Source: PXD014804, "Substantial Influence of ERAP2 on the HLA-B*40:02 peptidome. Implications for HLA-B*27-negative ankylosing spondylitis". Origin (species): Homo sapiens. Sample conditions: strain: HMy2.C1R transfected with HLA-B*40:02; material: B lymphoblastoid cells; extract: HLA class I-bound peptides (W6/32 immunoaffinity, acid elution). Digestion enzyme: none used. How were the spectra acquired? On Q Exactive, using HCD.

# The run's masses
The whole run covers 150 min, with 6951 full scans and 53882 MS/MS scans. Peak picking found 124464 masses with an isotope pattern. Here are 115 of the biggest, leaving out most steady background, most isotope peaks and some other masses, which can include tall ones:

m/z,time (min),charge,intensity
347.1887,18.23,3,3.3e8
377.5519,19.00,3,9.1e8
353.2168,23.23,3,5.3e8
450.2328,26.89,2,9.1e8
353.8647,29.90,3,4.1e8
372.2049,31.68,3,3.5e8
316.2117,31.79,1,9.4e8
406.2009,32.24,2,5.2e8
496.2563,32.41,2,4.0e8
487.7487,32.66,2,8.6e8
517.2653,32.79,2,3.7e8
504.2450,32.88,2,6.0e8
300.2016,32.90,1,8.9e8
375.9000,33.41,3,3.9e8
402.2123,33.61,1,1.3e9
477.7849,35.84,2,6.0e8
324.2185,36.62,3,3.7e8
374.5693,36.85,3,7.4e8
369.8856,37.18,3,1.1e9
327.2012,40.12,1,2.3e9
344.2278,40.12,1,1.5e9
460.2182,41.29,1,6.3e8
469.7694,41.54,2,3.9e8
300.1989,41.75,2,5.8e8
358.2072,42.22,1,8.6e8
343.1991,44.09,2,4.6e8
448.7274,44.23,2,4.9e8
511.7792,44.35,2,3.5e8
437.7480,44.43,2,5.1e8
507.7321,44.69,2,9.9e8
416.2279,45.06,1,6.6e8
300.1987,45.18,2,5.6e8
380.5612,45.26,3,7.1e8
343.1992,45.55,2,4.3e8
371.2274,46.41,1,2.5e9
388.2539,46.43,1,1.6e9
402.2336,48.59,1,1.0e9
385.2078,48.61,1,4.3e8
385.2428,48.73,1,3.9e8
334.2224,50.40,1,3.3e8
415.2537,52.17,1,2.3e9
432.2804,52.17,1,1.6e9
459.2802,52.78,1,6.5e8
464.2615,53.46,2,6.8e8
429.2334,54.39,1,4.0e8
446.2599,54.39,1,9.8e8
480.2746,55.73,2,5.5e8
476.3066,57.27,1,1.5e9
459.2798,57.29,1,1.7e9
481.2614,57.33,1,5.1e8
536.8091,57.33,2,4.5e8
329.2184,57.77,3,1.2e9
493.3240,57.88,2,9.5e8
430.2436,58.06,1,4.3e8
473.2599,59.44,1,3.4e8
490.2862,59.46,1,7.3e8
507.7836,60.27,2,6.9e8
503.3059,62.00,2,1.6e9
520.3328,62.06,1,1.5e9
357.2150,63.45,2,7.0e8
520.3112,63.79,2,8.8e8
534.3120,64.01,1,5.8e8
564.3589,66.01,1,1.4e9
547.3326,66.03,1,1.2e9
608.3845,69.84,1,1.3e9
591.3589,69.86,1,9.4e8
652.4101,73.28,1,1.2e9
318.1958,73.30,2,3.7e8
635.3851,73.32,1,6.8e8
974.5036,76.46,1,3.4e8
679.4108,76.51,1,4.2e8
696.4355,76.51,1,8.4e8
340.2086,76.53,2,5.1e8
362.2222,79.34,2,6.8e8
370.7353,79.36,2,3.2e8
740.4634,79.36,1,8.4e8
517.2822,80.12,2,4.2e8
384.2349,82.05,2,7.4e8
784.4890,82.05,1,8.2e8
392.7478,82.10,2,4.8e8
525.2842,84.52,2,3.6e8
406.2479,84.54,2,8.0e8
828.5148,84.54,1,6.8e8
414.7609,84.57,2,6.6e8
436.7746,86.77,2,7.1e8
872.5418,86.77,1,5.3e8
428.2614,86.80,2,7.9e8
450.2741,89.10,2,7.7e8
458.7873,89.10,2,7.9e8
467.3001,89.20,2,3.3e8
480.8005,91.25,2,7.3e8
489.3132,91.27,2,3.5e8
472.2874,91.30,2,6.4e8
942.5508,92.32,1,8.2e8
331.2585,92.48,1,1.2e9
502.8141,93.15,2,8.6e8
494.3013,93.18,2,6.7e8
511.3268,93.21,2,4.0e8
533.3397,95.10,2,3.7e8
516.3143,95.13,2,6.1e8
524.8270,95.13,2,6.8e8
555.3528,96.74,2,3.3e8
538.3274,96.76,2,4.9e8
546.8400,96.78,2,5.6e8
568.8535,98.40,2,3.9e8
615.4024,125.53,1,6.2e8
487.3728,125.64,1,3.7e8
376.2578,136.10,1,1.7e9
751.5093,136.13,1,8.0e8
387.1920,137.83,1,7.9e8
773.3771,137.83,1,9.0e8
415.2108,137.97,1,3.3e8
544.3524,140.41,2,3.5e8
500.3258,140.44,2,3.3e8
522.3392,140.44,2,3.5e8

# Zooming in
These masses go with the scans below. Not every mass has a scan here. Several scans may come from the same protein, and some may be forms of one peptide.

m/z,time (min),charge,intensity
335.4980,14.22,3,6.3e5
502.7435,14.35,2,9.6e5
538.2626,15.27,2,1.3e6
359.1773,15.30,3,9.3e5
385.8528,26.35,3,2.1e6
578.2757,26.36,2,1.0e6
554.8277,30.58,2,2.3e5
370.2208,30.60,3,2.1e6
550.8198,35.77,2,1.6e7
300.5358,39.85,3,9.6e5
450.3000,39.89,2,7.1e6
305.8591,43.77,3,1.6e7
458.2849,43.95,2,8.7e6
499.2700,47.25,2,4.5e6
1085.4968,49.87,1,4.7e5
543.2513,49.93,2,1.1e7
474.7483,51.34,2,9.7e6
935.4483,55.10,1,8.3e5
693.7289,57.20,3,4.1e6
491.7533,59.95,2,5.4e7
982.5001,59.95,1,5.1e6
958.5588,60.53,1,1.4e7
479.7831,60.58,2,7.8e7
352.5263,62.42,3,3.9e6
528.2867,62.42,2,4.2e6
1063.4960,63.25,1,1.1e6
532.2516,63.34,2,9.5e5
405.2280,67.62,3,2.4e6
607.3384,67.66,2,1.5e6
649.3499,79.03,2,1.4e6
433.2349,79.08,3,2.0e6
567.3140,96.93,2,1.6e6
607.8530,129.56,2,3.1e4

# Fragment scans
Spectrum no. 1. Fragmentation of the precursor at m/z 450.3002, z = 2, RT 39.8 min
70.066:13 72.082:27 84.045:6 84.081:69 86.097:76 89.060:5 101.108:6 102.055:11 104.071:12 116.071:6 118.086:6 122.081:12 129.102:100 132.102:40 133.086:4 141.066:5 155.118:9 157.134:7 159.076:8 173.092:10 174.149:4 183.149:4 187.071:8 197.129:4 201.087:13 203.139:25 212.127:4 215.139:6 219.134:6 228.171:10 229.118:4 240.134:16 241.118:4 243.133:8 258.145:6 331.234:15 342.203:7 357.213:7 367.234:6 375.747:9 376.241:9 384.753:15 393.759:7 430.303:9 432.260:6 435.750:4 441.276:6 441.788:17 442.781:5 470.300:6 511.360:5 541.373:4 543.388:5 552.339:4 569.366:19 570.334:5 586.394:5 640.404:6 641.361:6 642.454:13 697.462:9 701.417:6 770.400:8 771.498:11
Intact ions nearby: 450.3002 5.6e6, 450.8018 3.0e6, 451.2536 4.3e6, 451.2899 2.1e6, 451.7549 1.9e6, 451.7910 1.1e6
Suggested sequence: KEVIVKAI (secure)
Peak assignments:
86.097 → imm. L/I
84.081 → imm. K-NH3
132.102 → y(1)+
72.082 → imm. V
203.139 → y(2)+
569.366 → b(5)+
441.788 → precursor-NH3++
240.134 → b(2)-H2O+
331.234 → y(3)+
384.753 → b(7)++
642.454 → y(6)+
102.055 → imm. E
771.498 → y(7)+
228.171 → internal-VK
375.747 → b(7)-H2O++
430.303 → y(4)+
376.241 → b(7)-NH3++
697.462 → b(6)+
357.213 → b(3)+
342.203 → internal-EVI
84.045 → imm. E-H2O
101.108 → a(1)+
470.300 → b(4)+
258.145 → b(2)+
543.388 → y(5)+
541.373 → a(5)+
241.118 → b(2)-NH3+
552.339 → b(5)-NH3+
229.118 → internal-EV

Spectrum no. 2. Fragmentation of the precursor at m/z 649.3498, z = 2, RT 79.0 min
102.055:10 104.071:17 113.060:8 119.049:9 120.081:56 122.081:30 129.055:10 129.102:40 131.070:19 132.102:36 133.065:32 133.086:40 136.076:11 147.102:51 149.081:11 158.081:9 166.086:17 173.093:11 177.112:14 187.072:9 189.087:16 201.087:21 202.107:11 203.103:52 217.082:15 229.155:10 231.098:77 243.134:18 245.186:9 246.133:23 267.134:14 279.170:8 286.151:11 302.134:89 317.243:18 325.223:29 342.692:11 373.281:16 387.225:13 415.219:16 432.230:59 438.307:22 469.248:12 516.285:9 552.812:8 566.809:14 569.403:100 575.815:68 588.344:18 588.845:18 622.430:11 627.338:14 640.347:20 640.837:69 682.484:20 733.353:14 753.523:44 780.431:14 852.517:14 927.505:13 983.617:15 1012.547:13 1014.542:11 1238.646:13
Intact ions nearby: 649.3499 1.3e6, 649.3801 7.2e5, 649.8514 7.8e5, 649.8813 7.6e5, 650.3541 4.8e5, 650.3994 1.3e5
Suggested sequence: REIRELFSTF (probable)
Peak assignments:
640.837 → precursor-NH3++
120.081 → imm. F
640.347 → precursor-H2O++
166.086 → y(1)+
267.134 → y(2)+
780.431 → b(6)-NH3+
566.809 → b(9)++
927.505 → b(7)-NH3+
1012.547 → y(8)+
286.151 → b(2)+
342.692 → b(5)++
1014.542 → b(8)-NH3+
102.055 → imm. E
516.285 → b(8)++

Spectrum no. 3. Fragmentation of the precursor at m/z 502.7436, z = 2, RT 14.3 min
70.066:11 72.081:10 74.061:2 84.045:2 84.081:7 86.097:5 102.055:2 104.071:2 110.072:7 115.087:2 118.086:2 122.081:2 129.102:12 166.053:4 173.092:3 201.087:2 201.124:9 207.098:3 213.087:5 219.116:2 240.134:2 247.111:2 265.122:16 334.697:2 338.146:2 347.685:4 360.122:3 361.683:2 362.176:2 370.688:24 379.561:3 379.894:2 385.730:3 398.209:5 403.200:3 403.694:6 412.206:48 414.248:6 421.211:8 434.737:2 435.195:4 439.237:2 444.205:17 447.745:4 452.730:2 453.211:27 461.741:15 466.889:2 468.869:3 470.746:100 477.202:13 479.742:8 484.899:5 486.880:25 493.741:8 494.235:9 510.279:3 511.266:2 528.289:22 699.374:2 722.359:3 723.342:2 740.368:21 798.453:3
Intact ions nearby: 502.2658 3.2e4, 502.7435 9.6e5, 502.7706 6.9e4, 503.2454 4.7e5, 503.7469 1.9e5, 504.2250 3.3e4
Suggested sequence: REKNPDM[+15.9949]V (secure)
Peak assignments:
470.746 → precursor-CH4SO++
370.688 → b(6)++
528.289 → b(4)+
740.368 → b(6)+
444.205 → b(7)++
265.122 → y(2)+
477.202 → y(4)+
70.066 → imm. P
72.081 → imm. V
201.124 → y(2)-CH4SO+
494.235 → precursor-NH3++
493.741 → precursor-H2O++
84.081 → imm. K-NH3
414.248 → b(3)+
360.122 → internal-PDM[+15.9949]
510.279 → b(4)-H2O+
722.359 → b(6)-H2O+
247.111 → y(2)-H2O+
84.045 → imm. E-H2O
102.055 → imm. E
118.086 → y(1)+
723.342 → b(6)-NH3+
361.683 → b(6)-H2O++
511.266 → b(4)-NH3+
362.176 → b(6)-NH3++

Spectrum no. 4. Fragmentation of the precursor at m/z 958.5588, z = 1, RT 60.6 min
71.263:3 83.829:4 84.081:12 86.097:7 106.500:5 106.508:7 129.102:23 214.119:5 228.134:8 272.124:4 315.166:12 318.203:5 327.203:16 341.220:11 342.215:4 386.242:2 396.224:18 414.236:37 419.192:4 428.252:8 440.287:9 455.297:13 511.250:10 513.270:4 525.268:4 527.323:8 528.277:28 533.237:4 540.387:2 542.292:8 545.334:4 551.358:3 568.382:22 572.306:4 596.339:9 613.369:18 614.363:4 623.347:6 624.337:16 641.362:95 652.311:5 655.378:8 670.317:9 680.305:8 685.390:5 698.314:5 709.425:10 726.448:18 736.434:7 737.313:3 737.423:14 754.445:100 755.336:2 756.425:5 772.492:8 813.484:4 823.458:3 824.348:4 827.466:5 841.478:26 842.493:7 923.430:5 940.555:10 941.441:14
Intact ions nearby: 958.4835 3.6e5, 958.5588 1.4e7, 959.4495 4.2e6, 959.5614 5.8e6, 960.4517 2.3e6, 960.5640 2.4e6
Suggested sequence: GEKVNIISV (secure)
Peak assignments:
754.445 → b(7)+
641.362 → b(6)+
414.236 → b(4)+
528.277 → b(5)+
841.478 → b(8)+
726.448 → a(7)+
396.224 → b(4)-H2O+
613.369 → a(6)+
624.337 → b(6)-NH3+
327.203 → internal-VNI
737.423 → b(7)-NH3+
455.297 → internal-KVNI
84.081 → imm. K-NH3
315.166 → b(3)+
341.220 → internal-NII
511.250 → b(5)-NH3+
940.555 → precursor-H2O+
440.287 → internal-VNII
428.252 → internal-NIIS
527.323 → y(5)-H2O+
772.492 → y(7)+
228.134 → internal-NI
86.097 → imm. L/I
736.434 → b(7)-H2O+
623.347 → b(6)-H2O+
214.119 → internal-VN
318.203 → y(3)+
545.334 → y(5)+
813.484 → a(8)+
342.215 → internal-KVN
386.242 → a(4)+

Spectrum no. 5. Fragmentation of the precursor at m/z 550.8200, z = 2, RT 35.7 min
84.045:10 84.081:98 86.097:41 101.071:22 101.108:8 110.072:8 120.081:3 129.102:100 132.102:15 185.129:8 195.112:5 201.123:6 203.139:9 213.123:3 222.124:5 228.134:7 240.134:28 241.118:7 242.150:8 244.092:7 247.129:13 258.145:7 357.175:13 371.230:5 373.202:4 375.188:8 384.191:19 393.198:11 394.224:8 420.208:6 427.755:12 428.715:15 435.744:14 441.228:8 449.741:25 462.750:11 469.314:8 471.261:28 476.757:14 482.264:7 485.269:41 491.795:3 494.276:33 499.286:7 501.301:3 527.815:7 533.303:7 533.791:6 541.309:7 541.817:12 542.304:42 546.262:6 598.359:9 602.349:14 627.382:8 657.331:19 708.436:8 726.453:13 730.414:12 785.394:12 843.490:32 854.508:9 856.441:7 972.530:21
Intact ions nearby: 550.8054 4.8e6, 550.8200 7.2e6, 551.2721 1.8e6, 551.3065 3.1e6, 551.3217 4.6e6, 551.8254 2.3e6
Suggested sequence: KELQKVQDI (secure)
Peak assignments:
84.081 → imm. K-NH3
542.304 → precursor-NH3++
485.269 → b(8)++
86.097 → imm. L/I
843.490 → y(7)+
240.134 → b(2)-H2O+
101.071 → imm. Q
972.530 → y(8)+
132.102 → y(1)+
476.757 → b(8)-NH3++
602.349 → y(5)+
726.453 → b(6)+
357.175 → y(3)-H2O+
247.129 → y(2)+
427.755 → b(7)++
730.414 → y(6)+
541.817 → precursor-H2O++
84.045 → imm. E-H2O
854.508 → b(7)+
627.382 → b(5)+
242.150 → internal-LQ
708.436 → b(6)-H2O+
469.314 → internal-LQKV
375.188 → y(3)+
101.108 → a(1)+
244.092 → internal-QD
482.264 → b(4)-NH3+
499.286 → b(4)+
228.134 → internal-VQ
258.145 → b(2)+
241.118 → b(2)-NH3+
371.230 → b(3)+

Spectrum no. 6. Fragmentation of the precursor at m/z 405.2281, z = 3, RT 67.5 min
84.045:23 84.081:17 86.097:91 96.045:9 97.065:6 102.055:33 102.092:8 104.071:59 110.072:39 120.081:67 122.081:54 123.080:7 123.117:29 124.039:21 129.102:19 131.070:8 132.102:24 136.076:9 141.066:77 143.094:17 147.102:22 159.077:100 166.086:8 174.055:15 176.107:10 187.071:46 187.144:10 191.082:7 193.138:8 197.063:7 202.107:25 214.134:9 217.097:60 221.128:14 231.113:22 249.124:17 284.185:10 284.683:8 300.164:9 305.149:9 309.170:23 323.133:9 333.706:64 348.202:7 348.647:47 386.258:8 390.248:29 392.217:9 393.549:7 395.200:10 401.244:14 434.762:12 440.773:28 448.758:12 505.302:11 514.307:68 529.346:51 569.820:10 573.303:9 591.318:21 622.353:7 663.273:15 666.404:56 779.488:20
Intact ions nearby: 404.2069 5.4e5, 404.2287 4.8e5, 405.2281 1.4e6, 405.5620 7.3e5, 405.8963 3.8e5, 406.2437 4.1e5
Suggested sequence: GEFTLHGRAIL (secure)
Peak assignments:
159.077 → a(2)+
86.097 → imm. L/I
514.307 → y(9)++
120.081 → imm. F
333.706 → y(6)++
666.404 → y(6)+
529.346 → y(5)+
187.071 → b(2)+
110.072 → imm. H
102.055 → imm. E
390.248 → y(7)++
440.773 → y(8)++
132.102 → y(1)+
84.045 → imm. E-H2O
231.113 → internal-FT-H2O
779.488 → y(7)+
249.124 → internal-FT
221.128 → internal-FT-CO
505.302 → y(9)-H2O++
569.820 → y(10)-H2O++

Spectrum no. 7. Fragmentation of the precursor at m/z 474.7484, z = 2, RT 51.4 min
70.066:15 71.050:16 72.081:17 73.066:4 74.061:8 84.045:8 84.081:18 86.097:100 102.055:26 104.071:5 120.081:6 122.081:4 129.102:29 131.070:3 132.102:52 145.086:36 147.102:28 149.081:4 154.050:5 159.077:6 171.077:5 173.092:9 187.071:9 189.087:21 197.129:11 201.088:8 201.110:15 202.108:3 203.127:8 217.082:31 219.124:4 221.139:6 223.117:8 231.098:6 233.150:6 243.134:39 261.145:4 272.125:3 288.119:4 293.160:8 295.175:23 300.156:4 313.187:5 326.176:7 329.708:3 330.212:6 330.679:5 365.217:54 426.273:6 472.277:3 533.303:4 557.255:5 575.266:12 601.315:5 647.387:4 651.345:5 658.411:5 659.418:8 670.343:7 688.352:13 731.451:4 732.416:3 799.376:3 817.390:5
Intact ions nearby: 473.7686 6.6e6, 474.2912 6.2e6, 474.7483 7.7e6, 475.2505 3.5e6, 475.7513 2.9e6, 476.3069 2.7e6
Suggested sequence: TEKIESEI (probable)
Peak assignments:
86.097 → imm. L/I
132.102 → y(1)+
243.134 → y(2)-H2O+
102.055 → imm. E
84.081 → imm. K-NH3
688.352 → b(6)+
84.045 → imm. E-H2O
74.061 → a(1)+
670.343 → b(6)-H2O+
231.098 → b(2)+
601.315 → b(5)+
817.390 → b(7)+
261.145 → y(2)+
799.376 → b(7)-H2O+
472.277 → b(4)+

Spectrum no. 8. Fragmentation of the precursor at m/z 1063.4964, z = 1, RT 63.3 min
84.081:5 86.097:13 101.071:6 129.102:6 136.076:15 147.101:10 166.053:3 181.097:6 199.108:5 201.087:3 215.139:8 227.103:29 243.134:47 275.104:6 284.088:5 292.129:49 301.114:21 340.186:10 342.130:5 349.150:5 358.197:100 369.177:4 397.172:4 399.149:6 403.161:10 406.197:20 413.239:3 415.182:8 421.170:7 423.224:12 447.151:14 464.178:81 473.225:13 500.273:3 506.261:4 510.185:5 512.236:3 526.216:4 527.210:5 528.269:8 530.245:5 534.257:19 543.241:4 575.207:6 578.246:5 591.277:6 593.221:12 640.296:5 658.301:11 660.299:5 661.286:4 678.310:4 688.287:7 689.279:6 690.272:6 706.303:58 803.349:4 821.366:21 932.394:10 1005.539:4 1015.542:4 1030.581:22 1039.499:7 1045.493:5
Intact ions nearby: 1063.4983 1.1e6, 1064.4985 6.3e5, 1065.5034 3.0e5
Suggested sequence: IEYQGDPEL (secure)
Peak assignments:
358.197 → y(3)+
464.178 → internal-YQGD
706.303 → b(6)+
292.129 → internal-YQ
243.134 → b(2)+
227.103 → internal-PE
301.114 → internal-QGD
821.366 → y(7)+
406.197 → b(3)+
534.257 → b(4)+
136.076 → imm. Y
86.097 → imm. L/I
473.225 → y(4)+
658.301 → y(6)+
932.394 → b(8)+
340.186 → y(3)-H2O+
403.161 → internal-EYQ-H2O
215.139 → a(2)+
421.170 → internal-EYQ
688.287 → b(6)-H2O+
101.071 → imm. Q
591.277 → b(5)+
689.279 → b(6)-NH3+
399.149 → internal-GDPE
530.245 → y(5)+
640.296 → y(6)-H2O+
349.150 → internal-YQG
199.108 → internal-PE-CO
342.130 → internal-DPE
803.349 → b(7)+
506.261 → a(4)+
678.310 → a(6)+
512.236 → y(5)-H2O+

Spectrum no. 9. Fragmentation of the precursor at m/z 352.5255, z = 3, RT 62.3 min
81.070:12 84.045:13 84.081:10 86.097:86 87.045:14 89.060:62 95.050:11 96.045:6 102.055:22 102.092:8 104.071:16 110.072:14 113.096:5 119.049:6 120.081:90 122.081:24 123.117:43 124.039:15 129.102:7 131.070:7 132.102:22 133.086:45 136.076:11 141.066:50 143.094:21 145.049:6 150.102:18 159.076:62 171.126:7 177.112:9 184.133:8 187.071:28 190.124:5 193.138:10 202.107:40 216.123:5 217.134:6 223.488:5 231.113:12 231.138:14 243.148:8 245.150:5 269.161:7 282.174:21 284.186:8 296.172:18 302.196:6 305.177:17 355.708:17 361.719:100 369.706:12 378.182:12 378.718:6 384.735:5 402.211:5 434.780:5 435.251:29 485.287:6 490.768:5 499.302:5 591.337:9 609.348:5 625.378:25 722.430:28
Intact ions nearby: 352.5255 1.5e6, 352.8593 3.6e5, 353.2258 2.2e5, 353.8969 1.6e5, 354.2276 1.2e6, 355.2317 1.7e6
Suggested sequence: GEFPSRIHL (secure)
Peak assignments:
361.719 → y(6)++
120.081 → imm. F
86.097 → imm. L/I
159.076 → a(2)+
435.251 → y(7)++
187.071 → b(2)+
722.430 → y(6)+
625.378 → y(5)+
132.102 → y(1)+
102.055 → imm. E
110.072 → imm. H
84.045 → imm. E-H2O
591.337 → internal-PSRIH
269.161 → y(2)+
490.768 → y(8)-H2O++

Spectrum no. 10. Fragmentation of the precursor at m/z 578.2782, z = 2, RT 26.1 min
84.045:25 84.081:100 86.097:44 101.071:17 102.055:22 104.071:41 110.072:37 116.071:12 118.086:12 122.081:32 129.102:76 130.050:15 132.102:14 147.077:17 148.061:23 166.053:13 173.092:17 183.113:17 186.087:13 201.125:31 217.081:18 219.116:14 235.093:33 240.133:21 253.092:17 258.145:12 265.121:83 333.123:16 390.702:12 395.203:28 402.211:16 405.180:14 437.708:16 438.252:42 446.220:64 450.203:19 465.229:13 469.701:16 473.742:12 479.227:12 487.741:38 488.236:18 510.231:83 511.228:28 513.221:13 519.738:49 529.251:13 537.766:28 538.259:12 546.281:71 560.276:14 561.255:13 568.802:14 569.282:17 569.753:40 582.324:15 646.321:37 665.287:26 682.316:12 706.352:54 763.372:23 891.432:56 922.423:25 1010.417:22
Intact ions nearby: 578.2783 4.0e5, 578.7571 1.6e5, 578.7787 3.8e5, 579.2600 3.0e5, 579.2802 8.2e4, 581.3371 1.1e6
Suggested sequence: KEHDPVGQM[+15.9949]V (secure)
Peak assignments:
84.081 → imm. K-NH3
510.231 → b(4)+
265.121 → y(2)+
546.281 → precursor-CH4SO++
446.220 → b(8)++
891.432 → b(8)+
706.352 → b(6)+
519.738 → b(9)++
110.072 → imm. H
646.321 → y(6)+
201.125 → y(2)-CH4SO+
395.203 → b(3)+
511.228 → b(9)-NH3++
84.045 → imm. E-H2O
763.372 → b(7)+
102.055 → imm. E
1010.417 → y(9)-NH3+
240.133 → b(2)-H2O+
450.203 → y(4)+
101.071 → imm. Q
437.708 → b(8)-NH3++
333.123 → internal-GQM[+15.9949]
582.324 → y(6)-CH4SO+
258.145 → b(2)+
118.086 → y(1)+

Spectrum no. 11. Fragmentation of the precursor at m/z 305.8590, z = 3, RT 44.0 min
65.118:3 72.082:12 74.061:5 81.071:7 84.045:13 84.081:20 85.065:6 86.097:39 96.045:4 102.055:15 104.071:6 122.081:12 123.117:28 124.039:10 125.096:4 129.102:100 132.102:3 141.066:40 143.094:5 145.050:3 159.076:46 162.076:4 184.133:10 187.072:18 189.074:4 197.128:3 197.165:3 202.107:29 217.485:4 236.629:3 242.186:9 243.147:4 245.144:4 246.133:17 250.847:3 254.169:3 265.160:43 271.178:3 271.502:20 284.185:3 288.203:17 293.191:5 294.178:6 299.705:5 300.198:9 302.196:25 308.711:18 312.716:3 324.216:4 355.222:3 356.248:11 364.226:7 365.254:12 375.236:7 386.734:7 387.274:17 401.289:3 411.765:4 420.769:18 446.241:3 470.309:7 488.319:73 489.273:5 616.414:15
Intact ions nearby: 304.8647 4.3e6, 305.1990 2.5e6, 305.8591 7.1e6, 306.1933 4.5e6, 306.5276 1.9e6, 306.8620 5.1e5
Suggested sequence: GELKTVRL (secure)
Peak assignments:
488.319 → y(4)+
159.076 → a(2)+
86.097 → imm. L/I
84.081 → imm. K-NH3
308.711 → y(5)++
420.769 → y(7)-H2O++
187.072 → b(2)+
288.203 → y(2)+
387.274 → y(3)+
102.055 → imm. E
616.414 → y(5)+
84.045 → imm. E-H2O
365.254 → y(6)++
72.082 → imm. V
356.248 → y(6)-H2O++
300.198 → y(5)-NH3++
470.309 → y(4)-H2O+
74.061 → imm. T
299.705 → y(5)-H2O++
271.178 → y(2)-NH3+
132.102 → y(1)+

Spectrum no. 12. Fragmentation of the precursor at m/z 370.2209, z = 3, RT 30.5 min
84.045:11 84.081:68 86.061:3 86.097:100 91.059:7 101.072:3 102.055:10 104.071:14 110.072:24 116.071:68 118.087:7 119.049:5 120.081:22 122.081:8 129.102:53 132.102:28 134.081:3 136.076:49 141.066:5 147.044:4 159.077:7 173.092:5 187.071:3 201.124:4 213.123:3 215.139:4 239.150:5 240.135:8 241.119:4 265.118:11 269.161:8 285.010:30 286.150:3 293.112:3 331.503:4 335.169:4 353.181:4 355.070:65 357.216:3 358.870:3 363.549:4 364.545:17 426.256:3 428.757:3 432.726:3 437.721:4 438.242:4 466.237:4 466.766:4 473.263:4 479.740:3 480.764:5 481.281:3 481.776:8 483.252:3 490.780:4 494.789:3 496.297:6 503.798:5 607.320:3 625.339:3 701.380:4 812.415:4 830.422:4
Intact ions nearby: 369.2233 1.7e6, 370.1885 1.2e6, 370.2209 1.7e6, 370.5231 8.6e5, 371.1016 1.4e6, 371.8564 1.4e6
Suggested sequence: KEVKQNIHL (secure)
Peak assignments:
86.097 → imm. L/I
84.081 → imm. K-NH3
132.102 → y(1)+
110.072 → imm. H
364.545 → precursor-NH3+++
84.045 → imm. E-H2O
102.055 → imm. E
240.135 → b(2)-H2O+
269.161 → y(2)+
481.776 → y(8)-H2O++
496.297 → y(4)+
480.764 → b(8)-NH3++
490.780 → y(8)++
241.119 → b(2)-NH3+
426.256 → y(7)++
101.072 → imm. Q
607.320 → y(5)-NH3+
357.216 → b(3)+

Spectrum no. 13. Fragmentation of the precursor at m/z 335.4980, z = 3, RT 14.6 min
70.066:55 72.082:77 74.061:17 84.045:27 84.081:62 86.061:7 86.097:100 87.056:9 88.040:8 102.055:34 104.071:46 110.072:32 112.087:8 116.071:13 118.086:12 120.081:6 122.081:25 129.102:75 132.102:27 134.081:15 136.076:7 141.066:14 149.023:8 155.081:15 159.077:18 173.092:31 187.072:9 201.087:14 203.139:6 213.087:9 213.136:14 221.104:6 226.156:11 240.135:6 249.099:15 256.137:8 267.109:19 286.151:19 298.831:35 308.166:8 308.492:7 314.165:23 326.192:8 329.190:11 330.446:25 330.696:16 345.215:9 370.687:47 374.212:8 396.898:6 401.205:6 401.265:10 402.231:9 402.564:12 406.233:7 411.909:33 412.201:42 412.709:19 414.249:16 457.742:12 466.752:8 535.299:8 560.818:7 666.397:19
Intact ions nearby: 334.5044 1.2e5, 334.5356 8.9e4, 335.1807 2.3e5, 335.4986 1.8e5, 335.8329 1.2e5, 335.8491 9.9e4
Same neutral mass as scan 3, at another charge and at about the same time. Shared peaks include that scan's b(3)+, b(6)++ and y(1)+.
Suggested sequence: REKNPDM[+15.9949]V (probable)
Peak assignments:
72.082 → imm. V
84.081 → imm. K-NH3
70.066 → imm. P
370.687 → b(6)++
102.055 → imm. E
84.045 → imm. E-H2O
314.165 → precursor-CH4SO+++
286.151 → b(2)+
414.249 → b(3)+
118.086 → y(1)+
87.056 → imm. N
88.040 → imm. D
256.137 → b(4)-NH3++
112.087 → imm. R-NH3

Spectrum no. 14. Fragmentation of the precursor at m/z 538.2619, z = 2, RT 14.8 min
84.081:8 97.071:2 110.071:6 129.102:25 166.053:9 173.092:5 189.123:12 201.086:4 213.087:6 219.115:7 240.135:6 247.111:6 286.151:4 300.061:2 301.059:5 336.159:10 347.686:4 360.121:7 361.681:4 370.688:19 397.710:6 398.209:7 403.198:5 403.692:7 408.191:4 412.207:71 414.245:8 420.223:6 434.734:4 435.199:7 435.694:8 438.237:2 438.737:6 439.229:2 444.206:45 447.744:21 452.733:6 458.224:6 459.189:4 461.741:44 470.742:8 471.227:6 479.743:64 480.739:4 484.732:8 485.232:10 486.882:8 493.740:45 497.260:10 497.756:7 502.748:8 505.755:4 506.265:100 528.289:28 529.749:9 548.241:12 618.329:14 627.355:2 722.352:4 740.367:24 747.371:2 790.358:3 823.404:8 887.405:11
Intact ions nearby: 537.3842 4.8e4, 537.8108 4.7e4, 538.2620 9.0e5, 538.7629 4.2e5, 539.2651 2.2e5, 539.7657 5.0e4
Compared with scan 3, this peptide measures about 71.04 Da heavier. Recurring here: scan 3's b(3)+, b(4)+, b(6)+, b(6)++ and b(7)++. Moved by the same mass: that scan's y(1)+ to 189.123 (y(2)+ here), y(2)+ to 336.159 (y(3)+ here), y(4)+ to 548.241 (y(5)+ here).
Suggested sequence: REKNPDM[+15.9949]VA (secure)
Peak assignments:
506.265 → precursor-CH4SO++
493.740 → b(8)++
444.206 → b(7)++
528.289 → b(4)+
740.367 → b(6)+
370.688 → b(6)++
189.123 → y(2)+
548.241 → y(5)+
887.405 → b(7)+
336.159 → y(3)+
485.232 → b(8)-NH3++
529.749 → precursor-NH3++
484.732 → b(8)-H2O++
414.245 → b(3)+
823.404 → b(7)-CH4SO+
84.081 → imm. K-NH3
435.694 → b(7)-NH3++
360.121 → internal-PDM[+15.9949]
435.199 → b(7)-H2O++
459.189 → internal-PDM[+15.9949]V
286.151 → b(2)+
722.352 → b(6)-H2O+
361.681 → b(6)-H2O++

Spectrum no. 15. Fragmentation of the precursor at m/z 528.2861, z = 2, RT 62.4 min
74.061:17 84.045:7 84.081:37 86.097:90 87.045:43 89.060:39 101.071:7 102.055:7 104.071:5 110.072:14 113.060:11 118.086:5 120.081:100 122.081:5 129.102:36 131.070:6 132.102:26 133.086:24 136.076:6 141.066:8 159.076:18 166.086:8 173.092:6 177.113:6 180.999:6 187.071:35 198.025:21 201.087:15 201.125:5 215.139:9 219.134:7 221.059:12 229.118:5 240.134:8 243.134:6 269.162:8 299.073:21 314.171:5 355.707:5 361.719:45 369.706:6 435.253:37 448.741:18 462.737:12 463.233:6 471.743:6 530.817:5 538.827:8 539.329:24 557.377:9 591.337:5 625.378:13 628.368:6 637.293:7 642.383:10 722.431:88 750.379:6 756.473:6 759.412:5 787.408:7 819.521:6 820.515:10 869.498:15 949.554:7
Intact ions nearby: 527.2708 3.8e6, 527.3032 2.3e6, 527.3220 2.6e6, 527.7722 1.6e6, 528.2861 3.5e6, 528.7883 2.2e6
Same neutral mass as scan 9, at another charge and at about the same time. Recurring here: scan 9's b(2)+, y(1)+, y(2)+, y(5)+, y(6)+, y(6)++ and y(7)++.
Suggested sequence: GEFPSRIHL (secure)
Peak assignments:
120.081 → imm. F
86.097 → imm. L/I
722.431 → y(6)+
361.719 → y(6)++
435.253 → y(7)++
187.071 → b(2)+
132.102 → y(1)+
159.076 → a(2)+
869.498 → y(7)+
110.072 → imm. H
625.378 → y(5)+
462.737 → b(8)++
269.162 → y(2)+
102.055 → imm. E
84.045 → imm. E-H2O
787.408 → b(7)+
591.337 → internal-PSRIH
759.412 → a(7)+

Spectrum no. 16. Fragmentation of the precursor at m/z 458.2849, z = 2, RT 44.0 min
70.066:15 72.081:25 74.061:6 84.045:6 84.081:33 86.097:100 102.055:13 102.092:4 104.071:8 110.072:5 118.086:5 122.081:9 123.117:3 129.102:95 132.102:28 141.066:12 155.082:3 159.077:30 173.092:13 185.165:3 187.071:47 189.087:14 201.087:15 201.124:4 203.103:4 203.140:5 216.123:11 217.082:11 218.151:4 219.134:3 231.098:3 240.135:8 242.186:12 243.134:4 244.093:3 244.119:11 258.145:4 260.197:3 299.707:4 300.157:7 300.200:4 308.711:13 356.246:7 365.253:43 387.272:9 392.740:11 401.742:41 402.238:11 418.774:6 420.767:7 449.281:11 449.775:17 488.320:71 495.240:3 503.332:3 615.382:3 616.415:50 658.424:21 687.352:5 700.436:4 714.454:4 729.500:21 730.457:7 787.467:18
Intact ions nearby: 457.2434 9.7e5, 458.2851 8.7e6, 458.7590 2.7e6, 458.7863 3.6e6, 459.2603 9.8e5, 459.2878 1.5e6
The same neutral mass as scan 11, at another charge and at about the same time. The peaks in common include scan 11's b(2)+, y(1)+, y(3)+, y(4)+, y(5)+, y(5)++ and y(6)++.
Suggested sequence: GELKTVRL (probable)
Peak assignments:
86.097 → imm. L/I
488.320 → y(4)+
616.415 → y(5)+
187.071 → b(2)+
365.253 → y(6)++
84.081 → imm. K-NH3
159.077 → a(2)+
132.102 → y(1)+
72.081 → imm. V
729.500 → y(6)+
449.775 → precursor-NH3++
308.711 → y(5)++
102.055 → imm. E
242.186 → internal-LK
449.281 → precursor-H2O++
392.740 → b(7)++
387.272 → y(3)+
356.246 → y(6)-H2O++
420.767 → y(7)-H2O++
300.157 → b(3)+
84.045 → imm. E-H2O
74.061 → imm. T
300.200 → y(5)-NH3++
201.124 → internal-TV
243.134 → internal-EL
299.707 → y(5)-H2O++

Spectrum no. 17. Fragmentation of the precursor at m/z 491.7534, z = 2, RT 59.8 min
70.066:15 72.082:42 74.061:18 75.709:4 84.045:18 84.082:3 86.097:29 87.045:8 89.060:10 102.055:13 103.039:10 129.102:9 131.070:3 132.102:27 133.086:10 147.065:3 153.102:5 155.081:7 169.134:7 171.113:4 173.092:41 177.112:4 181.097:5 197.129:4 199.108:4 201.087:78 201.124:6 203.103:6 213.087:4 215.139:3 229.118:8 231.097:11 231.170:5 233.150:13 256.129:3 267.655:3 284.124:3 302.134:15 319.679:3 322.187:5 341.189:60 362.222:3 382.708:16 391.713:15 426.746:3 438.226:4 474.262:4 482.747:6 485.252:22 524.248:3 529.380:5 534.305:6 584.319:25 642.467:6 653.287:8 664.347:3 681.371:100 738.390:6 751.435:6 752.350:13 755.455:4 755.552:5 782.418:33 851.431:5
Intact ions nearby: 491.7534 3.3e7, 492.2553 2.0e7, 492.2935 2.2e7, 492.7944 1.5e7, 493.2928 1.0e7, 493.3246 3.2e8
Suggested sequence: AETPVYRF (secure)
Peak assignments:
681.371 → y(5)+
201.087 → b(2)+
341.189 → y(5)++
72.082 → imm. V
173.092 → a(2)+
782.418 → y(6)+
584.319 → y(4)+
485.252 → y(3)+
84.045 → imm. E-H2O
74.061 → imm. T
382.708 → y(6)-H2O++
391.713 → y(6)++
70.066 → imm. P
302.134 → b(3)+
102.055 → imm. E
231.097 → internal-ET
169.134 → internal-PV-CO
203.103 → internal-ET-CO
482.747 → precursor-H2O++
181.097 → internal-TP-H2O
322.187 → y(2)+
213.087 → internal-ET-H2O
199.108 → internal-TP
197.129 → internal-PV
171.113 → internal-TP-CO
284.124 → b(3)-H2O+
664.347 → y(5)-NH3+

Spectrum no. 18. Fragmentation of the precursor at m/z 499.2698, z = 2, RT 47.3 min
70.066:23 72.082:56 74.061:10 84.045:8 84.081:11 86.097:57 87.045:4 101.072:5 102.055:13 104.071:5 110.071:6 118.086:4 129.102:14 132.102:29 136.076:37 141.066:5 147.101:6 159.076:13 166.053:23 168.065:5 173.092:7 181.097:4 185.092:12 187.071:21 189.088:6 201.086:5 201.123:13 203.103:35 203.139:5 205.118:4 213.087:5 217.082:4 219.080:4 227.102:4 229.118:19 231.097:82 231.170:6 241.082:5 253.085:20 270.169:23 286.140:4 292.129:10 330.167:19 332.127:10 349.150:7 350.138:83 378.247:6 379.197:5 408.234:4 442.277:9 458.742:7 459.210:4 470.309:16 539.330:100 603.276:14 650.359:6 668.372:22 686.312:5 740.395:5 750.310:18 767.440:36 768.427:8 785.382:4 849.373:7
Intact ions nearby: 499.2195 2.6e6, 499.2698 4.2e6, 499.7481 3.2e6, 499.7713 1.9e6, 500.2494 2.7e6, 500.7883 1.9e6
Suggested sequence: TEVEPPGRL (secure)
Peak assignments:
539.330 → y(5)+
231.097 → b(2)+
86.097 → imm. L/I
72.082 → imm. V
767.440 → y(7)+
203.103 → a(2)+
132.102 → y(1)+
70.066 → imm. P
270.169 → y(5)++
668.372 → y(6)+
330.167 → b(3)+
229.118 → internal-EV
102.055 → imm. E
201.123 → internal-EV-CO
74.061 → a(1)+
442.277 → y(4)+
84.045 → imm. E-H2O
650.359 → y(6)-H2O+
213.087 → b(2)-H2O+
408.234 → internal-PPGR
459.210 → b(4)+
227.102 → internal-EP

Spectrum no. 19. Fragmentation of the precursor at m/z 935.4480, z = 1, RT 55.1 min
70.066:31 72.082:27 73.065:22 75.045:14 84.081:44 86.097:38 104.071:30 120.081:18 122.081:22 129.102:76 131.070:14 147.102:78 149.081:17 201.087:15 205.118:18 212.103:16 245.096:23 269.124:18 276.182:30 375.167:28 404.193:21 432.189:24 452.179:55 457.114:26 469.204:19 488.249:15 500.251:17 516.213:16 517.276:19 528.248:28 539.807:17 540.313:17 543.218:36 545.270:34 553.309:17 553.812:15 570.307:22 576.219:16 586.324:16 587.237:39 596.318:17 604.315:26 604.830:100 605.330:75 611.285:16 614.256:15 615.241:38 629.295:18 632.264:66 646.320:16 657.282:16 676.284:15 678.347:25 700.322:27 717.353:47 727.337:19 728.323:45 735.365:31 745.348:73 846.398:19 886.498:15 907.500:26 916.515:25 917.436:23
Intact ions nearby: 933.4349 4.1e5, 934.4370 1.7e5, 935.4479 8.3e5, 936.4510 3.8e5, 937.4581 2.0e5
Suggested sequence: AEGPNYLTA (secure)
Peak assignments:
745.348 → b(7)+
632.264 → b(6)+
452.179 → b(5)-NH3+
717.353 → y(7)-H2O+
728.323 → b(7)-NH3+
615.241 → b(6)-NH3+
86.097 → imm. L/I
735.365 → y(7)+
70.066 → imm. P
375.167 → internal-PNY
678.347 → y(6)+
432.189 → internal-GPNY
917.436 → precursor-H2O+
846.398 → b(8)+
469.204 → b(5)+
727.337 → b(7)-H2O+
269.124 → internal-GPN
614.256 → b(6)-H2O+
201.087 → b(2)+
488.249 → internal-PNYL

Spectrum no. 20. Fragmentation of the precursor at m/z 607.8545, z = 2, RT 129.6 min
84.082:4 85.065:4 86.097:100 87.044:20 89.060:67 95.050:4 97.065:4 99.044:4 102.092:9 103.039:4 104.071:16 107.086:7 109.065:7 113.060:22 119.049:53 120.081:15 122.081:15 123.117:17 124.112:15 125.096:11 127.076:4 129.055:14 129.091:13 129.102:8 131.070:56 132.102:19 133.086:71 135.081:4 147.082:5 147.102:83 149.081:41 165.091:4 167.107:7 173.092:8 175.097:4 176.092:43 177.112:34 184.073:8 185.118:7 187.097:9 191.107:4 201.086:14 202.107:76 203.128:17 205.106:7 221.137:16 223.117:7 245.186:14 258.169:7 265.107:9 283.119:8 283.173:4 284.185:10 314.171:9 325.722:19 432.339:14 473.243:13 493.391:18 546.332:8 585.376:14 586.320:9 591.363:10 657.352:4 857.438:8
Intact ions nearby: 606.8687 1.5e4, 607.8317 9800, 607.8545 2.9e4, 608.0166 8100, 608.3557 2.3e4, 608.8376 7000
Suggested sequence: AEIAPFVEILL (uncertain)
Peak assignments:
86.097 → imm. L/I
132.102 → y(1)+
120.081 → imm. F
201.086 → b(2)+
245.186 → y(2)+
314.171 → b(3)+
857.438 → b(8)+
173.092 → a(2)+

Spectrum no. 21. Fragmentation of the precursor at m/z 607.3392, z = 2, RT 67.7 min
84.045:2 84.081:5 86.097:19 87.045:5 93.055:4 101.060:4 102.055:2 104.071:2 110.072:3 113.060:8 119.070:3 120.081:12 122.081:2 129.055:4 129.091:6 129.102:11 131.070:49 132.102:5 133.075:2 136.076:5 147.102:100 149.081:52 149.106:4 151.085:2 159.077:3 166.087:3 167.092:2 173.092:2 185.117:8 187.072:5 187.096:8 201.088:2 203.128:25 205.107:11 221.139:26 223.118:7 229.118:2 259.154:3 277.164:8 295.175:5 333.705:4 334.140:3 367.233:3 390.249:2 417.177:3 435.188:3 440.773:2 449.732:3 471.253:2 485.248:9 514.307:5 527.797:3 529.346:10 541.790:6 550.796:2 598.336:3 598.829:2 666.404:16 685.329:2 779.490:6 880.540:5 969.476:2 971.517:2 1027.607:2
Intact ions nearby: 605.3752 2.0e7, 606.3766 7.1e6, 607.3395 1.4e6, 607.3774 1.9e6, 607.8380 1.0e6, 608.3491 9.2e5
The same neutral mass as scan 6, at another charge and at about the same time. Recurring here: that scan's y(1)+, y(5)+, y(6)+, y(6)++, y(7)+, y(7)++, y(8)++ and y(9)++.
Suggested sequence: GEFTLHGRAIL (secure)
Peak assignments:
86.097 → imm. L/I
666.404 → y(6)+
120.081 → imm. F
529.346 → y(5)+
485.248 → b(9)++
779.490 → y(7)+
541.790 → b(10)++
132.102 → y(1)+
514.307 → y(9)++
187.072 → b(2)+
880.540 → y(8)+
333.705 → y(6)++
435.188 → b(4)+
598.336 → precursor-H2O++
417.177 → b(4)-H2O+
334.140 → b(3)+
449.732 → b(8)++
159.077 → a(2)+
110.072 → imm. H
440.773 → y(8)++
102.055 → imm. E
598.829 → precursor-NH3++
1027.607 → y(9)+
685.329 → b(6)+
84.045 → imm. E-H2O
390.249 → y(7)++

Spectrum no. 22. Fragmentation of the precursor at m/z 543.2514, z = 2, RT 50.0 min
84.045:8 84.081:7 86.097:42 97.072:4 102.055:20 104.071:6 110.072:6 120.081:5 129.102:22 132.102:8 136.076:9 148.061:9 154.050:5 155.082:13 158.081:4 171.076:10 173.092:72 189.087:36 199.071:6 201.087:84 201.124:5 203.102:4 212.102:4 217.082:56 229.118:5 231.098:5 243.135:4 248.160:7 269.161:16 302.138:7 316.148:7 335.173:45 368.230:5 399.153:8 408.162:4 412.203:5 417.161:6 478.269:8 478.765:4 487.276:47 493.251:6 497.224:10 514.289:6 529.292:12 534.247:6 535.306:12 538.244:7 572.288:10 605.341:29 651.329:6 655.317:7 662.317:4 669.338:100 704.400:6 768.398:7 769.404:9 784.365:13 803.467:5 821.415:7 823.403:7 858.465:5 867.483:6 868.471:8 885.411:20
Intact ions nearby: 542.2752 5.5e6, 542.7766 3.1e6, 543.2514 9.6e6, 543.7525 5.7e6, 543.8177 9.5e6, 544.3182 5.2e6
Suggested sequence: AETDPGM[+15.9949]VHL (secure)
Peak assignments:
669.338 → y(6)+
201.087 → b(2)+
173.092 → a(2)+
217.082 → internal-TD
335.173 → y(6)++
86.097 → imm. L/I
189.087 → internal-TD-CO
605.341 → y(6)-CH4SO+
885.411 → y(8)+
102.055 → imm. E
269.161 → y(2)+
155.082 → internal-PG
784.365 → y(7)+
572.288 → y(5)+
132.102 → y(1)+
399.153 → b(4)-H2O+
84.045 → imm. E-H2O
538.244 → internal-PGM[+15.9949]VH
821.415 → y(8)-CH4SO+
302.138 → b(3)+
199.071 → internal-TD-H2O
534.247 → precursor-H2O++
110.072 → imm. H
417.161 → b(4)+
368.230 → y(3)+
231.098 → internal-ET
203.102 → internal-ET-CO

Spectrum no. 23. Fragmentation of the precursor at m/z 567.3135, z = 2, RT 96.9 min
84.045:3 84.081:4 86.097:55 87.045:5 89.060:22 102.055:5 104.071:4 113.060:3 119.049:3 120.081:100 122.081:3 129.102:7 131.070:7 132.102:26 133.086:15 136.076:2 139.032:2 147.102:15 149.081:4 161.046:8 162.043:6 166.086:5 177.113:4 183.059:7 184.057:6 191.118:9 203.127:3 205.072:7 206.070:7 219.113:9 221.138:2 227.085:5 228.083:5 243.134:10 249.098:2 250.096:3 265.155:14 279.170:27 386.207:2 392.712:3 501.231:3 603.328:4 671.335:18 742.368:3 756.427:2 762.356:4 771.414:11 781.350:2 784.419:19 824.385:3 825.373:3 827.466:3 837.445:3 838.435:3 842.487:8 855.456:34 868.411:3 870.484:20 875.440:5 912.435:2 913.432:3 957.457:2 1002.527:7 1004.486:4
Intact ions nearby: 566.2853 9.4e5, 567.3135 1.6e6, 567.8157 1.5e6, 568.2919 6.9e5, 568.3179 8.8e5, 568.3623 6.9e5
Suggested sequence: KEQDGLIAFL (secure)
Peak assignments:
120.081 → imm. F
86.097 → imm. L/I
855.456 → b(8)+
279.170 → y(2)+
132.102 → y(1)+
784.419 → b(7)+
671.335 → b(6)+
219.113 → internal-AF
191.118 → internal-AF-CO
1002.527 → b(9)+
102.055 → imm. E
84.081 → imm. K-NH3
837.445 → b(8)-H2O+
827.466 → a(8)+
392.712 → b(7)++
838.435 → b(8)-NH3+
501.231 → b(4)+
84.045 → imm. E-H2O
386.207 → b(3)+
756.427 → a(7)+

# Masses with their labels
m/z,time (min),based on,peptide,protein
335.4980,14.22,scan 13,REKNPDM[+15.9949]V,EIF2S2
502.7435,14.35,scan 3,REKNPDM[+15.9949]V,EIF2S2
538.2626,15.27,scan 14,REKNPDM[+15.9949]VA,EIF2S2
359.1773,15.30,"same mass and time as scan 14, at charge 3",REKNPDM[+15.9949]VA,EIF2S2
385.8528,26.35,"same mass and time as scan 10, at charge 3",KEHDPVGQM[+15.9949]V,CSE1L
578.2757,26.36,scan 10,KEHDPVGQM[+15.9949]V,CSE1L
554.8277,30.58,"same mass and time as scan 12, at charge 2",KEVKQNIHL,RSL24D1
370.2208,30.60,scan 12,KEVKQNIHL,RSL24D1
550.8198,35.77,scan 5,KELQKVQDI,RSL24D1
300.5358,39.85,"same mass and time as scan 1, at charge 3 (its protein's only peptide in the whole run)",KEVIVKAI,STRIP1 (rests on one peptide)
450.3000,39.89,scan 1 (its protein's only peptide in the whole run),KEVIVKAI,STRIP1 (rests on one peptide)
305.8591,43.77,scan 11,GELKTVRL,RBM19
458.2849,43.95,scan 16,GELKTVRL,RBM19
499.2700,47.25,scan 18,TEVEPPGRL,BRD7
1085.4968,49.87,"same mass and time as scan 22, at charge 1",AETDPGM[+15.9949]VHL,CNOT2
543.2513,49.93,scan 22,AETDPGM[+15.9949]VHL,CNOT2
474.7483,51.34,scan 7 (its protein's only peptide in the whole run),TEKIESEI,LRRC63 (rests on one peptide)
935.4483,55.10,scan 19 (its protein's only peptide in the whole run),AEGPNYLTA,ZNHIT1 (rests on one peptide)
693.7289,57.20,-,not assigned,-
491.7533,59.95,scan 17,AETPVYRF,NCOA3
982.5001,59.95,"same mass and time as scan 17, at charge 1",AETPVYRF,NCOA3
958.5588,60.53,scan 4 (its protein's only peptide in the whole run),GEKVNIISV,EIF2A (rests on one peptide)
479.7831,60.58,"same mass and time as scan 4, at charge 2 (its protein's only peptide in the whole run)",GEKVNIISV,EIF2A (rests on one peptide)
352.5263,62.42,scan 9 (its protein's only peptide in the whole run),GEFPSRIHL,FBH1 (rests on one peptide)
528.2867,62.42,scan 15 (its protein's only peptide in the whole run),GEFPSRIHL,FBH1 (rests on one peptide)
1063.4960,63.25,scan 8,IEYQGDPEL,SMPD4
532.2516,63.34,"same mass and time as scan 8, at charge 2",IEYQGDPEL,SMPD4
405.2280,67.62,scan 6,GEFTLHGRAIL,NSMCE1
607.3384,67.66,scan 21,GEFTLHGRAIL,NSMCE1
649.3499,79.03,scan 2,REIRELFSTF,RBM19
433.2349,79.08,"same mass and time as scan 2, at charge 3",REIRELFSTF,RBM19
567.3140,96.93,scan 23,KEQDGLIAFL,NUP205
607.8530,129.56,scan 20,AEIAPFVEILL (uncertain),"CSE1L, if the peptide is right"

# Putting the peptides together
- Scans 2, 11 and 16: 2 peptides of Probable RNA-binding protein 19 (RBM19, Q9Y4C8). These scans cover residues 846-863 of its 960 residues.
- Scans 3, 13 and 14: 2 peptides of Eukaryotic translation initiation factor 2 subunit 2 (EIF2S2, P20042). These scans cover residues 188-196 of its 333 residues.
- Scans 5 and 12: 2 peptides of Probable ribosome biogenesis protein RLP24 (RSL24D1, Q9UHA3). These scans cover residues 116-133 of its 163 residues.